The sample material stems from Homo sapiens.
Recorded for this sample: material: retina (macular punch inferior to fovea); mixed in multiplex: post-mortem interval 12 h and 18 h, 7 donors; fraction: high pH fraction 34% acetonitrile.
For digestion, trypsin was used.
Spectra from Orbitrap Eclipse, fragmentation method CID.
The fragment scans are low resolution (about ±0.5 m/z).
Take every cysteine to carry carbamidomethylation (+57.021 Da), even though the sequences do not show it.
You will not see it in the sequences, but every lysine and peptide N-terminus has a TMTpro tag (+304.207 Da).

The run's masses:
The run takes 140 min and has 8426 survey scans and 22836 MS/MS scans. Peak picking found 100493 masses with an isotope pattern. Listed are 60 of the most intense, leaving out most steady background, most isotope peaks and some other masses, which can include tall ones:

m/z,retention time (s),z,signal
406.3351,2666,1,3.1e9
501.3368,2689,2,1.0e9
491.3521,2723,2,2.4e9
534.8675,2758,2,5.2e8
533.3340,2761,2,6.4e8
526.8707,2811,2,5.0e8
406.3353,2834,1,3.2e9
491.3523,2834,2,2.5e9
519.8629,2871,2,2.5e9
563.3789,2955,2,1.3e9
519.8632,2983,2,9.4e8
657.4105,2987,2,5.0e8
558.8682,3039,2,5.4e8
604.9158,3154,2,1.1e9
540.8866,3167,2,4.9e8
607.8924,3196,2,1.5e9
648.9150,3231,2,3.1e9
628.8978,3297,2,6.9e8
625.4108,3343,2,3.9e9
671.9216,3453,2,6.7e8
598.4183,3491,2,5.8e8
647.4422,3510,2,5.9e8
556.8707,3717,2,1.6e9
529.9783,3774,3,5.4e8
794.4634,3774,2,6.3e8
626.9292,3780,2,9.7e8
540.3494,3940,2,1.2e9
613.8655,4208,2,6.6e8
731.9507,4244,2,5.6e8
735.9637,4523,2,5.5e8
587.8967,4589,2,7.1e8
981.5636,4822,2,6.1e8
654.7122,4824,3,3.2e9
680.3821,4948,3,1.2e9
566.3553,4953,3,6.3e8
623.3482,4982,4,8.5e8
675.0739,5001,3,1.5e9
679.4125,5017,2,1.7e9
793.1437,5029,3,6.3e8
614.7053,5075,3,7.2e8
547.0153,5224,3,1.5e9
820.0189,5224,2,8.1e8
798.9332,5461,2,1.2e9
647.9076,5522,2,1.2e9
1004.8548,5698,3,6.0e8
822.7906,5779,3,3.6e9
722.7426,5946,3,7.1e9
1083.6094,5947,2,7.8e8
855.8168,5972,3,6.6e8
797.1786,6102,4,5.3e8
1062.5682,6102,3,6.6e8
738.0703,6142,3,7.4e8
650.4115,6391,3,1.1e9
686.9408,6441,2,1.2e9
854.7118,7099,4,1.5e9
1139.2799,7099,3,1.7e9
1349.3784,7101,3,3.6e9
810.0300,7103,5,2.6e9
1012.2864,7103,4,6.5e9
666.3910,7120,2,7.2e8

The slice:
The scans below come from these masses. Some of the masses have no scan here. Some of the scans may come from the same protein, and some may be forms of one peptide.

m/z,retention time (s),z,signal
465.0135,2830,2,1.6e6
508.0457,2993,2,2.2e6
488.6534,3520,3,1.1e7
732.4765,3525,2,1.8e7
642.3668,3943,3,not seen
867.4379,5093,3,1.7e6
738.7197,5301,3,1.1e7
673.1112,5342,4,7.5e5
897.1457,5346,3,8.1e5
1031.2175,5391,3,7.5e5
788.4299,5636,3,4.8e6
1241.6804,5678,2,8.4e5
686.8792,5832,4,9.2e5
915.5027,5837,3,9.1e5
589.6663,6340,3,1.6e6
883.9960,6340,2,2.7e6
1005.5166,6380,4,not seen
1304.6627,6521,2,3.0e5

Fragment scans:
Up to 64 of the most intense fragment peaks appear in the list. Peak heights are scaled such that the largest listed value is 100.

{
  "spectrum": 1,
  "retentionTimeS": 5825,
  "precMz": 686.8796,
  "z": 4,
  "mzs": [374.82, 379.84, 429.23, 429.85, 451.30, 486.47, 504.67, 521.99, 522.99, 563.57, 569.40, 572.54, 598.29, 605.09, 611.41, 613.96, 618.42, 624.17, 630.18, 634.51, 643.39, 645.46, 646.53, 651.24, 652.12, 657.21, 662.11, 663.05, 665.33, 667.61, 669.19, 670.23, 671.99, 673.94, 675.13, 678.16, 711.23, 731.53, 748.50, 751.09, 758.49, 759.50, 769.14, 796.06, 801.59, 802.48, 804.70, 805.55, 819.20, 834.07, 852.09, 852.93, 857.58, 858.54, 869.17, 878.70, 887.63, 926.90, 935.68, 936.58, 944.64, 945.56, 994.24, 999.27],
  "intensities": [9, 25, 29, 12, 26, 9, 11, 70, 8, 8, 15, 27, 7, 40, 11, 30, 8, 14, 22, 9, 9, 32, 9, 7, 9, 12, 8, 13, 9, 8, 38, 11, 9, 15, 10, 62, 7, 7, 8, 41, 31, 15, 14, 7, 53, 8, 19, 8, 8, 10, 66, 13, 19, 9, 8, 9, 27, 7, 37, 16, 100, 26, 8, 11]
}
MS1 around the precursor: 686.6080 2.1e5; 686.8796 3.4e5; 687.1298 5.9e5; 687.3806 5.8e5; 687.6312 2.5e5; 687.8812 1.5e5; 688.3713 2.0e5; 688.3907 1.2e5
Top hit: VLQLVNATTEYAEFLHCK
P(correct): 99%
Source protein: Dynamin-1 (DNM1, Q05193)
Ions assigned:
- 451.30: y1
- 521.99: b7(2+)
- 605.09: y7(2+)
- 611.41: y2
- 645.46: b3
- 646.53: b3+i
- 748.50: y3
- 751.09: y9(2+)
- 758.49: b4
- 759.50: b4+i
- 769.14: b11(2+)
- 801.59: y10(2+)
- 804.70: b12(2+)
- 852.09: y11(2+)
- 857.58: b5
- 858.54: b5+i
- 869.17: b13(2+)
- 887.63: y12(2+)
- 944.64: y13(2+)
- 994.24: y14(2+)
- 999.27: b15(2+)

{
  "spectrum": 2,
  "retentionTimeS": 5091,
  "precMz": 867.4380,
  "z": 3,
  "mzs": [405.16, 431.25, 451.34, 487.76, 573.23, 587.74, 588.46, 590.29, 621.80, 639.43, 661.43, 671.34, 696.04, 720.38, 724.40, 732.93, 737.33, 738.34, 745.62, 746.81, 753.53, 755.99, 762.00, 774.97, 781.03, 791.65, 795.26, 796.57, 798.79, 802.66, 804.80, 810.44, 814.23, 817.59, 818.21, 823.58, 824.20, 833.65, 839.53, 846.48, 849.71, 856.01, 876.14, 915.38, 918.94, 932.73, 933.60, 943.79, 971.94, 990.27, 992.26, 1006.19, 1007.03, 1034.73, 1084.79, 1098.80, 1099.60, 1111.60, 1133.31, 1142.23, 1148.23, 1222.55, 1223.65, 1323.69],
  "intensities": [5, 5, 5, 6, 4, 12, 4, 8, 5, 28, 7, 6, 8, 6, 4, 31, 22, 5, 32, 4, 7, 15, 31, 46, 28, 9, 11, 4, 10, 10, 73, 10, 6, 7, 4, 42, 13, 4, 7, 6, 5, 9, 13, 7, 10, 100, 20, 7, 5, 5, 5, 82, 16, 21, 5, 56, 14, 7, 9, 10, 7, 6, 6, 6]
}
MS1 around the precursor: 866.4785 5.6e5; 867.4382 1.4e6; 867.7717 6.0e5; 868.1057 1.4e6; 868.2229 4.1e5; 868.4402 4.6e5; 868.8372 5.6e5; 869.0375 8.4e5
Top hit: SGAFGHLFRPDNFIFGQSGAGN
P(correct): 99%
Source protein: Tubulin beta-3 chain (TUBB3, Q13509)
Ions assigned:
- 405.16: y5
- 487.76: b7(2+)
- 573.23: y7-NH3
- 590.29: y7
- 720.38: y8-NH3
- 724.40: b5
- 732.93: b17(3+)
- 737.33: y8
- 738.34: y8+i
- 745.62: b11(2+)
- 762.00: b18(3+)
- 781.03: b19(3+)
- 802.66: b12(2+)
- 804.80: b20(3+) or y15-H2O(2+)
- 823.58: b21(3+)
- 876.14: b13(2+)
- 932.73: b14(2+)
- 1006.19: b15(2+)
- 1034.73: b16(2+)
- 1098.80: b17(2+)
- 1111.60: y11
- 1133.31: b18-H2O(2+)
- 1142.23: b18(2+)
- 1323.69: y13

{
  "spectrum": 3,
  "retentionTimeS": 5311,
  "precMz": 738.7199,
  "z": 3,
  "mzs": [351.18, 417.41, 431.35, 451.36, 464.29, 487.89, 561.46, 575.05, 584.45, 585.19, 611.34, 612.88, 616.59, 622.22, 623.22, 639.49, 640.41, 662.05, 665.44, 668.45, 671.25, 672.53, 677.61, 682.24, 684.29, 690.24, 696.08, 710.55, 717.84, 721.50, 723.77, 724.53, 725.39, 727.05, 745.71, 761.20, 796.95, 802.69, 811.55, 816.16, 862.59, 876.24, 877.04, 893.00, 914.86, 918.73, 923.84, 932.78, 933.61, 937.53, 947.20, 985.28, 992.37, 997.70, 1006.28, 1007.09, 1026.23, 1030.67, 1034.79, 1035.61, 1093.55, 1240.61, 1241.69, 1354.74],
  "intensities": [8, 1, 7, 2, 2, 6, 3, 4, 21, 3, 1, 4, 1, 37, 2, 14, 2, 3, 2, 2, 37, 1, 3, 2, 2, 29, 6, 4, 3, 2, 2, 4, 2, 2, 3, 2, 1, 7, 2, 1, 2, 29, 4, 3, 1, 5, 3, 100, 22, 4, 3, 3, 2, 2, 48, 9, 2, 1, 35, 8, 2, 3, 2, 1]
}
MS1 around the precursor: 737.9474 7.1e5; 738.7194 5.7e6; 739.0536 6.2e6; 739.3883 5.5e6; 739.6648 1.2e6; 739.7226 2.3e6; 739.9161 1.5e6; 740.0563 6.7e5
Compared with scan 2, the neutral mass is about 386.15 Da lighter. Recurring here: scan 2's b5, b7(2+), b12(2+), b13(2+), b14(2+), b15(2+) and b16(2+). Moved by the same mass: scan 2's y8 to 351.18 (y3 here), y13 to 937.53 (y8 here).
Top hit: SGAFGHLFRPDNFIFGQ
P(correct): 99%
Source protein: Tubulin beta-3 chain (TUBB3, Q13509)
Ions assigned:
- 351.18: y3
- 487.89: b7(2+)
- 561.46: b8(2+)
- 584.45: b13(3+)
- 622.22: b14(3+)
- 639.49: b9(2+) or a4
- 671.25: b15(3+)
- 677.61: y11(2+)
- 690.24: b16(3+)
- 724.53: b5
- 802.69: b12(2+)
- 876.24: b13(2+)
- 932.78: b14(2+)
- 937.53: y8
- 1006.28: b15(2+)
- 1034.79: b16(2+)
- 1240.61: y10
- 1241.69: y10+i

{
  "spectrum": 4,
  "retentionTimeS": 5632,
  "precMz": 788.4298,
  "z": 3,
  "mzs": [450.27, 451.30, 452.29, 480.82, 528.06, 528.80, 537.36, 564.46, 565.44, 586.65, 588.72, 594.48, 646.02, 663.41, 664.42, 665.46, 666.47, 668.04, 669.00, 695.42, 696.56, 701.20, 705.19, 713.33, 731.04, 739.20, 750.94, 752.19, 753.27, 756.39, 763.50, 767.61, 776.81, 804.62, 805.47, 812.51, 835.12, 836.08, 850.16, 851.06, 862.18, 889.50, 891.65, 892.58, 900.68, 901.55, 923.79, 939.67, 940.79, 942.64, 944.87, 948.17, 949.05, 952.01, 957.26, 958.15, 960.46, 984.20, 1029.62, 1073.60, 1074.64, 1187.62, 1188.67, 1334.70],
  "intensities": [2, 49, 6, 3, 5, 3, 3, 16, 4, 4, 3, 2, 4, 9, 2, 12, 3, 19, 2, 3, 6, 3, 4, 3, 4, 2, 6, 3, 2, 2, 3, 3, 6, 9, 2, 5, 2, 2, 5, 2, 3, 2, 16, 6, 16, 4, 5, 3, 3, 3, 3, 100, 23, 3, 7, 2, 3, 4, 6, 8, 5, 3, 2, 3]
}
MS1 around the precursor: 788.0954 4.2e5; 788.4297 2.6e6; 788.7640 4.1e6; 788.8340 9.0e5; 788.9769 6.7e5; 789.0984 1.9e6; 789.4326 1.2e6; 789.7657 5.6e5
Top hit: WTAPEAINFGCFTIK
P(correct): 99%
Source protein: Tyrosine-protein kinase Lyn (LYN, P07948)
Ions assigned:
- 451.30: y1
- 452.29: y1+i
- 537.36: b7(2+)
- 564.46: y2
- 565.44: y2+i
- 646.02: y8(2+)
- 663.41: b3
- 664.42: b3+i
- 665.46: y3
- 666.47: y3+i
- 668.04: b9(2+)
- 812.51: y4
- 889.50: b5
- 891.65: b13-H2O(2+)
- 900.68: b13(2+)
- 948.17: b14-H2O(2+)
- 960.46: b6
- 1029.62: y6
- 1073.60: b7
- 1074.64: b7+i
- 1187.62: b8
- 1188.67: b8+i
- 1334.70: b9

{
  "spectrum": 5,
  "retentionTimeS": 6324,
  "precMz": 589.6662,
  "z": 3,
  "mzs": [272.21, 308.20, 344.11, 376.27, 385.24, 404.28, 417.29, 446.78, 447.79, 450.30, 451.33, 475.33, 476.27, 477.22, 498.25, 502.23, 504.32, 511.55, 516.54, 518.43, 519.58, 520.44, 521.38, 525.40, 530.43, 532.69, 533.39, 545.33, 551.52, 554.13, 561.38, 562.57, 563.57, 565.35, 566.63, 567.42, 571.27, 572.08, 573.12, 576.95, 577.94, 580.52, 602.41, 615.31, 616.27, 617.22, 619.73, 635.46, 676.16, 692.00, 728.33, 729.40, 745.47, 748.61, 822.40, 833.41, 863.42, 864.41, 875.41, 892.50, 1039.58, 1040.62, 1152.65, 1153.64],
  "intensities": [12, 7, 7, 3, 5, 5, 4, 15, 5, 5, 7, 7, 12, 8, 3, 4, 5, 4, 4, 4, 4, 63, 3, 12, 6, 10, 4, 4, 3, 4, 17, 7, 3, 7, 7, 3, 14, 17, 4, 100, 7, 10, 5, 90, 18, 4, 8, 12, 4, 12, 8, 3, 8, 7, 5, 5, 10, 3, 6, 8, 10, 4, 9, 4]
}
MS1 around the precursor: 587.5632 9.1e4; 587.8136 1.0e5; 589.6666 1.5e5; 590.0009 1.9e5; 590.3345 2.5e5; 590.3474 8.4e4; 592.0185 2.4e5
Top hit: VLEVFFIPMDPR
P(correct): 99%
Source protein: Ubiquitin carboxyl-terminal hydrolase 11 (USP11, P51784)
Ions assigned:
- 272.21: y2
- 376.27: a1
- 404.28: b1
- 446.78: b5(2+)
- 520.44: b6(2+)
- 561.38: y9(2+)
- 576.95: b7(2+)
- 615.31: y5
- 616.27: y5+i
- 728.33: y6
- 729.40: y6+i
- 745.47: b4
- 875.41: y7
- 892.50: b5
- 1039.58: b6
- 1040.62: b6+i
- 1152.65: b7
- 1153.64: b7+i

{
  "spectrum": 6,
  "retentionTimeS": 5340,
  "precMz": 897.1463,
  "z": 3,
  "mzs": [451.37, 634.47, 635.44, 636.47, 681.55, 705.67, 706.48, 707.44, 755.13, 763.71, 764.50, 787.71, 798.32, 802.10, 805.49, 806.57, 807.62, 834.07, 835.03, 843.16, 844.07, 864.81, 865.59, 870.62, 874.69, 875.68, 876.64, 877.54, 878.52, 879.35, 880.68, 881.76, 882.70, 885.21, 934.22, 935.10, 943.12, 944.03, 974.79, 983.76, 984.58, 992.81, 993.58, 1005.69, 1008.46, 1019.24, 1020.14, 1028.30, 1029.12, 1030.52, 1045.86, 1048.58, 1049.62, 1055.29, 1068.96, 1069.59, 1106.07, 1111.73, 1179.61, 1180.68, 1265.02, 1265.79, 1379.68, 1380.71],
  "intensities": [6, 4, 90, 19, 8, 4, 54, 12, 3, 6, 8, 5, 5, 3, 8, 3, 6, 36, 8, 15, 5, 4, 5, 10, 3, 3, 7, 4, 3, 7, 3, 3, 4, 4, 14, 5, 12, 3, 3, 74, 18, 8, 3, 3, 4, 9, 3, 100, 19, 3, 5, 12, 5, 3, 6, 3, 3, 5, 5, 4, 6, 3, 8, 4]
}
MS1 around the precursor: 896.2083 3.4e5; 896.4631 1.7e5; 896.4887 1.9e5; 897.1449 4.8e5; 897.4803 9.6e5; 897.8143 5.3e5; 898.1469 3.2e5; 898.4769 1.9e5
Top hit: DSWNAGIMTVM(ox)SALSVAPSK
P(correct): 98%
Source protein: MICOS complex subunit MIC13 (MICOS13, Q5XKP0)
Ions assigned:
- 451.37: y1
- 635.44: y3
- 636.47: y3+i
- 705.67: y11(2+)
- 706.48: y4
- 707.44: y4+i
- 805.49: y5
- 806.57: y5+i
- 834.07: b13-H2O(2+)
- 843.16: b13(2+)
- 934.22: b15-H2O(2+)
- 943.12: b15(2+)
- 983.76: b16-H2O(2+)
- 1005.69: y7
- 1019.24: b17-H2O(2+)
- 1028.30: b17(2+)
- 1030.52: b7-H2O
- 1048.58: b7
- 1049.62: b7+i
- 1179.61: b8
- 1180.68: b8+i
- 1379.68: b10
- 1380.71: b10+i

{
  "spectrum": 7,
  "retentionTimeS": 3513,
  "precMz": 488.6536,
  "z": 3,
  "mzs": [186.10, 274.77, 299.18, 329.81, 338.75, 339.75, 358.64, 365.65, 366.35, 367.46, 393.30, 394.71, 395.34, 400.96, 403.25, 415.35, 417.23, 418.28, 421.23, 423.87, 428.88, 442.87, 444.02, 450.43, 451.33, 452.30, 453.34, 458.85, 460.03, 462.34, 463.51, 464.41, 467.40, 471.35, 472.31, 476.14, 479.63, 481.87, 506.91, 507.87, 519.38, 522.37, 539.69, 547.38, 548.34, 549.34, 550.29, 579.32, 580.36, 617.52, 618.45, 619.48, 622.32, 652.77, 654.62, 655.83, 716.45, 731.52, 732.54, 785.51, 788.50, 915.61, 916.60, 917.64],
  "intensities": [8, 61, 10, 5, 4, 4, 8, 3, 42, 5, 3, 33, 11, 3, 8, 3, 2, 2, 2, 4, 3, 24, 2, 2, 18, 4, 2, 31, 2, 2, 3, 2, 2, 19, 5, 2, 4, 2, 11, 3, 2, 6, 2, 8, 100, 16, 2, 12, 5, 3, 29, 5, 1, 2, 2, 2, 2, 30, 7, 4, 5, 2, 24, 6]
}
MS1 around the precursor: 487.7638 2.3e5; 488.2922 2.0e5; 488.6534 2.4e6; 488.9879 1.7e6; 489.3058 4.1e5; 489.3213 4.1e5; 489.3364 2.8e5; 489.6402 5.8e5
Top hit: IASGVIAPK
P(correct): 95%
Source protein: Transmembrane protease serine 11A (TMPRSS11A, Q6ZMR5)
Ions assigned:
- 274.77: y2(2+)
- 451.33: y1
- 452.30: y1+i
- 458.85: b7(2+)
- 471.35: b2-H2O
- 472.31: b2-H2O+i
- 548.34: y2
- 549.34: y2+i
- 916.60: b7
- 917.64: b7+i

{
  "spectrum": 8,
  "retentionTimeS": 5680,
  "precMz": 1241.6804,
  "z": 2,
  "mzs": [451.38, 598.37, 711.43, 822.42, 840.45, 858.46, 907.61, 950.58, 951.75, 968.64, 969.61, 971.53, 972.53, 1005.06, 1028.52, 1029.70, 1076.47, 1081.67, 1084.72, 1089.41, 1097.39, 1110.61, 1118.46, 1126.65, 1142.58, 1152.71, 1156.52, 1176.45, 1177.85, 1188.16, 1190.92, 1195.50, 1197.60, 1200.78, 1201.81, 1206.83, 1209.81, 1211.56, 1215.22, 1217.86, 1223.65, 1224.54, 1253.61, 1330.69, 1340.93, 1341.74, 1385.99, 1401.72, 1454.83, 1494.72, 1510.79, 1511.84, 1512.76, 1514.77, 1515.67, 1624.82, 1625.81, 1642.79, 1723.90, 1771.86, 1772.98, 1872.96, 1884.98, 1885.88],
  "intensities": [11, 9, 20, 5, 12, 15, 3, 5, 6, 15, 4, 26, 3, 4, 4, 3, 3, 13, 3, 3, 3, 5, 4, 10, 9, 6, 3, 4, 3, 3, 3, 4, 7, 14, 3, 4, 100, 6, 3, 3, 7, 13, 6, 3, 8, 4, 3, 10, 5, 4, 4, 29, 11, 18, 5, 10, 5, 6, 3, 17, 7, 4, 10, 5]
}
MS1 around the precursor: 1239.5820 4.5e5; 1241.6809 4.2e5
Top hit: MSSTFIGNSTAIQELFK
P(correct): 85%
Also possible: M(ox)SATFIGNSTAIQELFK (10%)
The evidence is split between these peptides.
Source protein: Tubulin beta-3 chain (TUBB3, Q13509)
Ions assigned (top candidate):
- 451.38: y1
- 598.37: y2
- 711.43: y3 or b4
- 822.42: y4-H2O
- 840.45: b5-H2O or y4
- 858.46: b5
- 950.58: y5-H2O
- 968.64: y5
- 969.61: y5+i
- 971.53: b6
- 972.53: b6+i
- 1028.52: b7
- 1029.70: b7+i
- 1081.67: y6
- 1142.58: b8
- 1152.71: y7
- 1211.56: b9-H2O
- 1253.61: y8
- 1330.69: b10
- 1401.72: b11
- 1454.83: y10
- 1494.72: y11-NH3
- 1511.84: y11
- 1512.76: y11+i
- 1514.77: b12
- 1515.67: b12+i
- 1624.82: b13-H2O or y12
- 1642.79: b13
- 1771.86: b14
- 1772.98: b14+i
- 1872.96: y14
- 1884.98: b15
- 1885.88: b15+i

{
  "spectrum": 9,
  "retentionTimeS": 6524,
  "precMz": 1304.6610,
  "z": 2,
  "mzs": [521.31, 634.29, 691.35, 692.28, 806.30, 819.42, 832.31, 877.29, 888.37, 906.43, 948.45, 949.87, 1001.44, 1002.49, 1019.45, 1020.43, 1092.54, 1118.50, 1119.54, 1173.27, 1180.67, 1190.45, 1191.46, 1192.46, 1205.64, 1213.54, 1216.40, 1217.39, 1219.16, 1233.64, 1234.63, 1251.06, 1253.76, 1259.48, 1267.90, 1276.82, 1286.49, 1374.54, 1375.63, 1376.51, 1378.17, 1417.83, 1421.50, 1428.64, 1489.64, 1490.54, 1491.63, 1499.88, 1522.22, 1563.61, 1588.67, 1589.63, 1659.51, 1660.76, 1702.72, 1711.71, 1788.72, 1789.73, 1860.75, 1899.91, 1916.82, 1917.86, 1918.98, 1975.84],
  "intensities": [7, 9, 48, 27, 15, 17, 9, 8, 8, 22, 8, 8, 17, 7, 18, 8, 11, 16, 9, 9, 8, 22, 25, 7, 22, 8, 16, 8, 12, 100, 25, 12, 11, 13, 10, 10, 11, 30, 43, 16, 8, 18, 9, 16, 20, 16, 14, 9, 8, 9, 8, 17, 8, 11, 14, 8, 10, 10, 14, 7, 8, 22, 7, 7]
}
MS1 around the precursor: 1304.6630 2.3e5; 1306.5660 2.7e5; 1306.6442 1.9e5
Top hit: ESLNASIVDAINQ(deam)AADCWGIR
P(correct): 35%
Also possible: ESLNASIVDAINQAADCWGIR selected as M+1 (30%); ESLNASIVDAIN(deam)QAADCWGIR (20%)
The 1 Da shift has two readings: isotope or deamidation.
Source protein: Stomatin-like protein 2, mitochondrial (STOML2, Q9UJZ1)
Ions assigned (top candidate):
- 521.31: b2
- 634.29: b3
- 691.35: y5
- 692.28: y5+i
- 806.30: y6
- 819.42: b5
- 877.29: y7
- 888.37: b6-H2O
- 906.43: b6
- 948.45: y8
- 1001.44: b7-H2O
- 1019.45: b7
- 1020.43: b7+i
- 1118.50: b8
- 1119.54: b8+i
- 1191.46: y10
- 1192.46: y10+i
- 1205.64: a9
- 1216.40: b9-NH3
- 1217.39: b9-NH3+i
- 1233.64: b9
- 1234.63: b9+i
- 1286.49: y11-H2O or b10-H2O
- 1375.63: y12
- 1376.51: y12+i
- 1417.83: b11
- 1589.63: y14
- 1660.76: b13
- 1702.72: y15
- 1860.75: y17
- 1899.91: b16-H2O
- 1917.86: b16
- 1918.98: b16+i

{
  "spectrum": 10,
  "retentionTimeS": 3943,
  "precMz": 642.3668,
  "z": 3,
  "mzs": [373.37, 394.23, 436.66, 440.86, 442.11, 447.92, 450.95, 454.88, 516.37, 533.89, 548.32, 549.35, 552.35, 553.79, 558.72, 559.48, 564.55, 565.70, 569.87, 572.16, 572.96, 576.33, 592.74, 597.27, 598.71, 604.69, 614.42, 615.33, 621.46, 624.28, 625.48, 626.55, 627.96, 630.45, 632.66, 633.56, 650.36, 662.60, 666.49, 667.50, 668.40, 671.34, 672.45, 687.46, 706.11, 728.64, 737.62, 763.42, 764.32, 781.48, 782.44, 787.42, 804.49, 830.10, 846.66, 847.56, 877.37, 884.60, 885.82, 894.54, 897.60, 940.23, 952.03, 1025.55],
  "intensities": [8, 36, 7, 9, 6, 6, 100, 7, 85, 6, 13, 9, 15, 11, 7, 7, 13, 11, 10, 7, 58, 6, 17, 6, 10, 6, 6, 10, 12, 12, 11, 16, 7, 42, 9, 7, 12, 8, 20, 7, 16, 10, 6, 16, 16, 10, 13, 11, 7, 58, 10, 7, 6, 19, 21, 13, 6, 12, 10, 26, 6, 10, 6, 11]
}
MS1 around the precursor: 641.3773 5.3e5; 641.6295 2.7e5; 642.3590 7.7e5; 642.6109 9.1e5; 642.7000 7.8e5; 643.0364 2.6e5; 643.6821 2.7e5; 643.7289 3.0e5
Top hit: TIMHLMIN(deam)NTK
P(correct): 95%
Also possible: TIMHLMINN(deam)TK (5%)
Too few site-determining ions to place the modification firmly.
Source protein: Dynamin-1 (DNM1, Q05193) (or a close relative)
Ions assigned (top candidate):
- 394.23: b4(2+)
- 447.92: y5(2+)
- 450.95: b5(2+)
- 516.37: b6(2+)
- 552.35: y2
- 569.87: y7(2+)
- 572.96: b7(2+)
- 621.46: b8-H2O(2+)
- 630.45: b8(2+)
- 650.36: b3
- 666.49: y3
- 667.50: y3+i
- 687.46: b9(2+)
- 763.42: y4-H2O
- 764.32: y4-H2O+i
- 781.48: y4
- 782.44: y4+i
- 787.42: b4
- 894.54: y5
- 1025.55: y6

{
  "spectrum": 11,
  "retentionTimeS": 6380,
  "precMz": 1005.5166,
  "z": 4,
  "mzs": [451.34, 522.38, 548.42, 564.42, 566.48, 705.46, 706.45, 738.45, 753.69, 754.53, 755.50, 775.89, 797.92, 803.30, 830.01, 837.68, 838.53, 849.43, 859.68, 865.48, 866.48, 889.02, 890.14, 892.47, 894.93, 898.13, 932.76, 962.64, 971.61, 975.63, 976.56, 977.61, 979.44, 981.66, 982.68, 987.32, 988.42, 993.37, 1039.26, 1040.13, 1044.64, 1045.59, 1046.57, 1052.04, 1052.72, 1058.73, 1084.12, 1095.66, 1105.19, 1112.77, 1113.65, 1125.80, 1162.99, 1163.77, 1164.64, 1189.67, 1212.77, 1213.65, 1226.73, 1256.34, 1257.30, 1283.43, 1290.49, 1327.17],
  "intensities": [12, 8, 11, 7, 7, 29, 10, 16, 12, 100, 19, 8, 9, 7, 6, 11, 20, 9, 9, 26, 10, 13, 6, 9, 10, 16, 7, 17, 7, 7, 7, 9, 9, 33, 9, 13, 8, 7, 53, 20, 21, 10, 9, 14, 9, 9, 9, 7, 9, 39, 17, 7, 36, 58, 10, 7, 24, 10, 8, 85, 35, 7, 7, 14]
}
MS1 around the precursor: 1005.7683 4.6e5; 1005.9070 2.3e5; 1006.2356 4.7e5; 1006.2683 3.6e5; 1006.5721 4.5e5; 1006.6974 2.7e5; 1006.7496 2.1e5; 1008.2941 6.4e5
Top hit: STLVCPDCGNVSVTFDPFCYLSVPLPISHK selected as M+1
P(correct): 90%
Source protein: Ubiquitin carboxyl-terminal hydrolase 11 (USP11, P51784)
Ions assigned:
- 451.34: y1
- 548.42: y7(2+)
- 705.46: b4
- 706.45: b4+i
- 754.53: b11(2+)
- 775.89: y17(3+)
- 859.68: y12(2+)
- 865.48: b5
- 866.48: b5+i
- 962.64: b6 or b15-H2O(2+)
- 971.61: b15(2+)
- 1039.26: y15(2+)
- 1052.04: y25(3+)
- 1095.66: y7
- 1112.77: y16(2+)
- 1162.99: y17(2+)
- 1212.77: y18(2+)
- 1256.34: y19(2+)

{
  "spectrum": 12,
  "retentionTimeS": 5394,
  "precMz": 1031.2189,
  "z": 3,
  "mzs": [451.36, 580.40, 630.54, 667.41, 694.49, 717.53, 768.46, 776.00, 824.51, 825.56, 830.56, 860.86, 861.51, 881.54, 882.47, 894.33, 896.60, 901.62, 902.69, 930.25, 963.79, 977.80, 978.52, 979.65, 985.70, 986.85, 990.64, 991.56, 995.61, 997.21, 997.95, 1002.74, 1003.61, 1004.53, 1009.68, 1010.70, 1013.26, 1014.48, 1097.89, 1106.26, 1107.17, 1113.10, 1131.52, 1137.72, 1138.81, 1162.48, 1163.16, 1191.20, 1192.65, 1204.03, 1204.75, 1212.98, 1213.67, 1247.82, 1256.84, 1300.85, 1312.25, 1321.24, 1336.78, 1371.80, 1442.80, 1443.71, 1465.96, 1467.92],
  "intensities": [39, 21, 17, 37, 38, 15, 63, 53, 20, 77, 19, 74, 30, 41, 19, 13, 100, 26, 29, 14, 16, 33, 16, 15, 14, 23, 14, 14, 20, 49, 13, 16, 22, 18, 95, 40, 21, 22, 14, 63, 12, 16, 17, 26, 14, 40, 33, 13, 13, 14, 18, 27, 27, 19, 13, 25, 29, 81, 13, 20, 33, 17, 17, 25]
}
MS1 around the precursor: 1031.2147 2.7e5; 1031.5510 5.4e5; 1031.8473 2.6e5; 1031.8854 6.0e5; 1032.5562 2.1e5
Top hit: DQYLGHLQQYVAAYQQLTSEK
P(correct): 99%
Source protein: Golgin subfamily A member 2 (GOLGA2, Q08379)
Ions assigned:
- 451.36: y1
- 580.40: y2
- 630.54: b8(2+)
- 667.41: y3
- 694.49: b9(2+)
- 768.46: y4
- 776.00: b10(2+)
- 824.51: b4
- 825.56: b11(2+)
- 860.86: b12(2+)
- 881.54: y5 or b5
- 896.60: b13(2+)
- 977.80: b14(2+)
- 991.56: y6-H2O
- 1009.68: y6
- 1010.70: y6+i
- 1106.26: y16(2+) or b16(2+)
- 1131.52: b7
- 1137.72: y7
- 1138.81: y7+i
- 1162.48: b17(2+)
- 1191.20: y18(2+)
- 1247.82: b19-H2O(2+)
- 1256.84: b19(2+)
- 1300.85: y8
- 1312.25: b20-H2O(2+)
- 1321.24: b20(2+)
- 1336.78: y20(2+)
- 1371.80: y9
- 1442.80: y10
- 1443.71: y10+i

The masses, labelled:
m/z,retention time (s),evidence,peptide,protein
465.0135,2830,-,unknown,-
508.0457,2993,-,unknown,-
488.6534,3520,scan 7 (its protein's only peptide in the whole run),IASGVIAPK,TMPRSS11A (rests on one peptide)
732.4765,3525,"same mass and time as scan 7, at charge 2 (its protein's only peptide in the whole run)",IASGVIAPK,TMPRSS11A (rests on one peptide)
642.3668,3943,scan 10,TIMHLMIN(deam)NTK (site uncertain),DNM1 (or a close relative)
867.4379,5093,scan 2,SGAFGHLFRPDNFIFGQSGAGN,TUBB3
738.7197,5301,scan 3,SGAFGHLFRPDNFIFGQ,TUBB3
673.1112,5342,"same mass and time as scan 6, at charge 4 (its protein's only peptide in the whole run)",DSWNAGIMTVM(ox)SALSVAPSK,MICOS13 (rests on one peptide)
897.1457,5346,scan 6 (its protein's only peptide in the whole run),DSWNAGIMTVM(ox)SALSVAPSK,MICOS13 (rests on one peptide)
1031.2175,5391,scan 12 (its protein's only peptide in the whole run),DQYLGHLQQYVAAYQQLTSEK,GOLGA2 (rests on one peptide)
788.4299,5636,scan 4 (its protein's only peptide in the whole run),WTAPEAINFGCFTIK,LYN (rests on one peptide)
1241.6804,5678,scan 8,MSSTFIGNSTAIQELFK,TUBB3
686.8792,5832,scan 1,VLQLVNATTEYAEFLHCK,DNM1
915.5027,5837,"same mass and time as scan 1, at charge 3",VLQLVNATTEYAEFLHCK,DNM1
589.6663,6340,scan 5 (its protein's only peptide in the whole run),VLEVFFIPMDPR,USP11 (rests on one peptide)
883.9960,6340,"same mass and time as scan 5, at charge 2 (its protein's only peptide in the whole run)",VLEVFFIPMDPR,USP11 (rests on one peptide)
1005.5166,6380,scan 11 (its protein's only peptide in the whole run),STLVCPDCGNVSVTFDPFCYLSVPLPISHK selected as M+1,USP11 (rests on one peptide)
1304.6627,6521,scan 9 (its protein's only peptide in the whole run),ESLNASIVDAINQ(deam)AADCWGIR (uncertain),STOML2 (rests on one peptide)

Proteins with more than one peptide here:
- Scans 1 and 10: 2 peptides of Dynamin-1 (DNM1, Q05193). These scans cover residues 70-87 and 684-694 of its 864 residues. 1 of the peptides could also come from a close relative.
- Scans 2, 3 and 8: 3 peptides of Tubulin beta-3 chain (TUBB3, Q13509). These scans cover residues 78-99 and 363-379 of its 450 residues.
- Scans 5 and 11: 2 peptides of Ubiquitin carboxyl-terminal hydrolase 11 (USP11, P51784). These scans cover residues 464-493 and 495-506 of its 963 residues.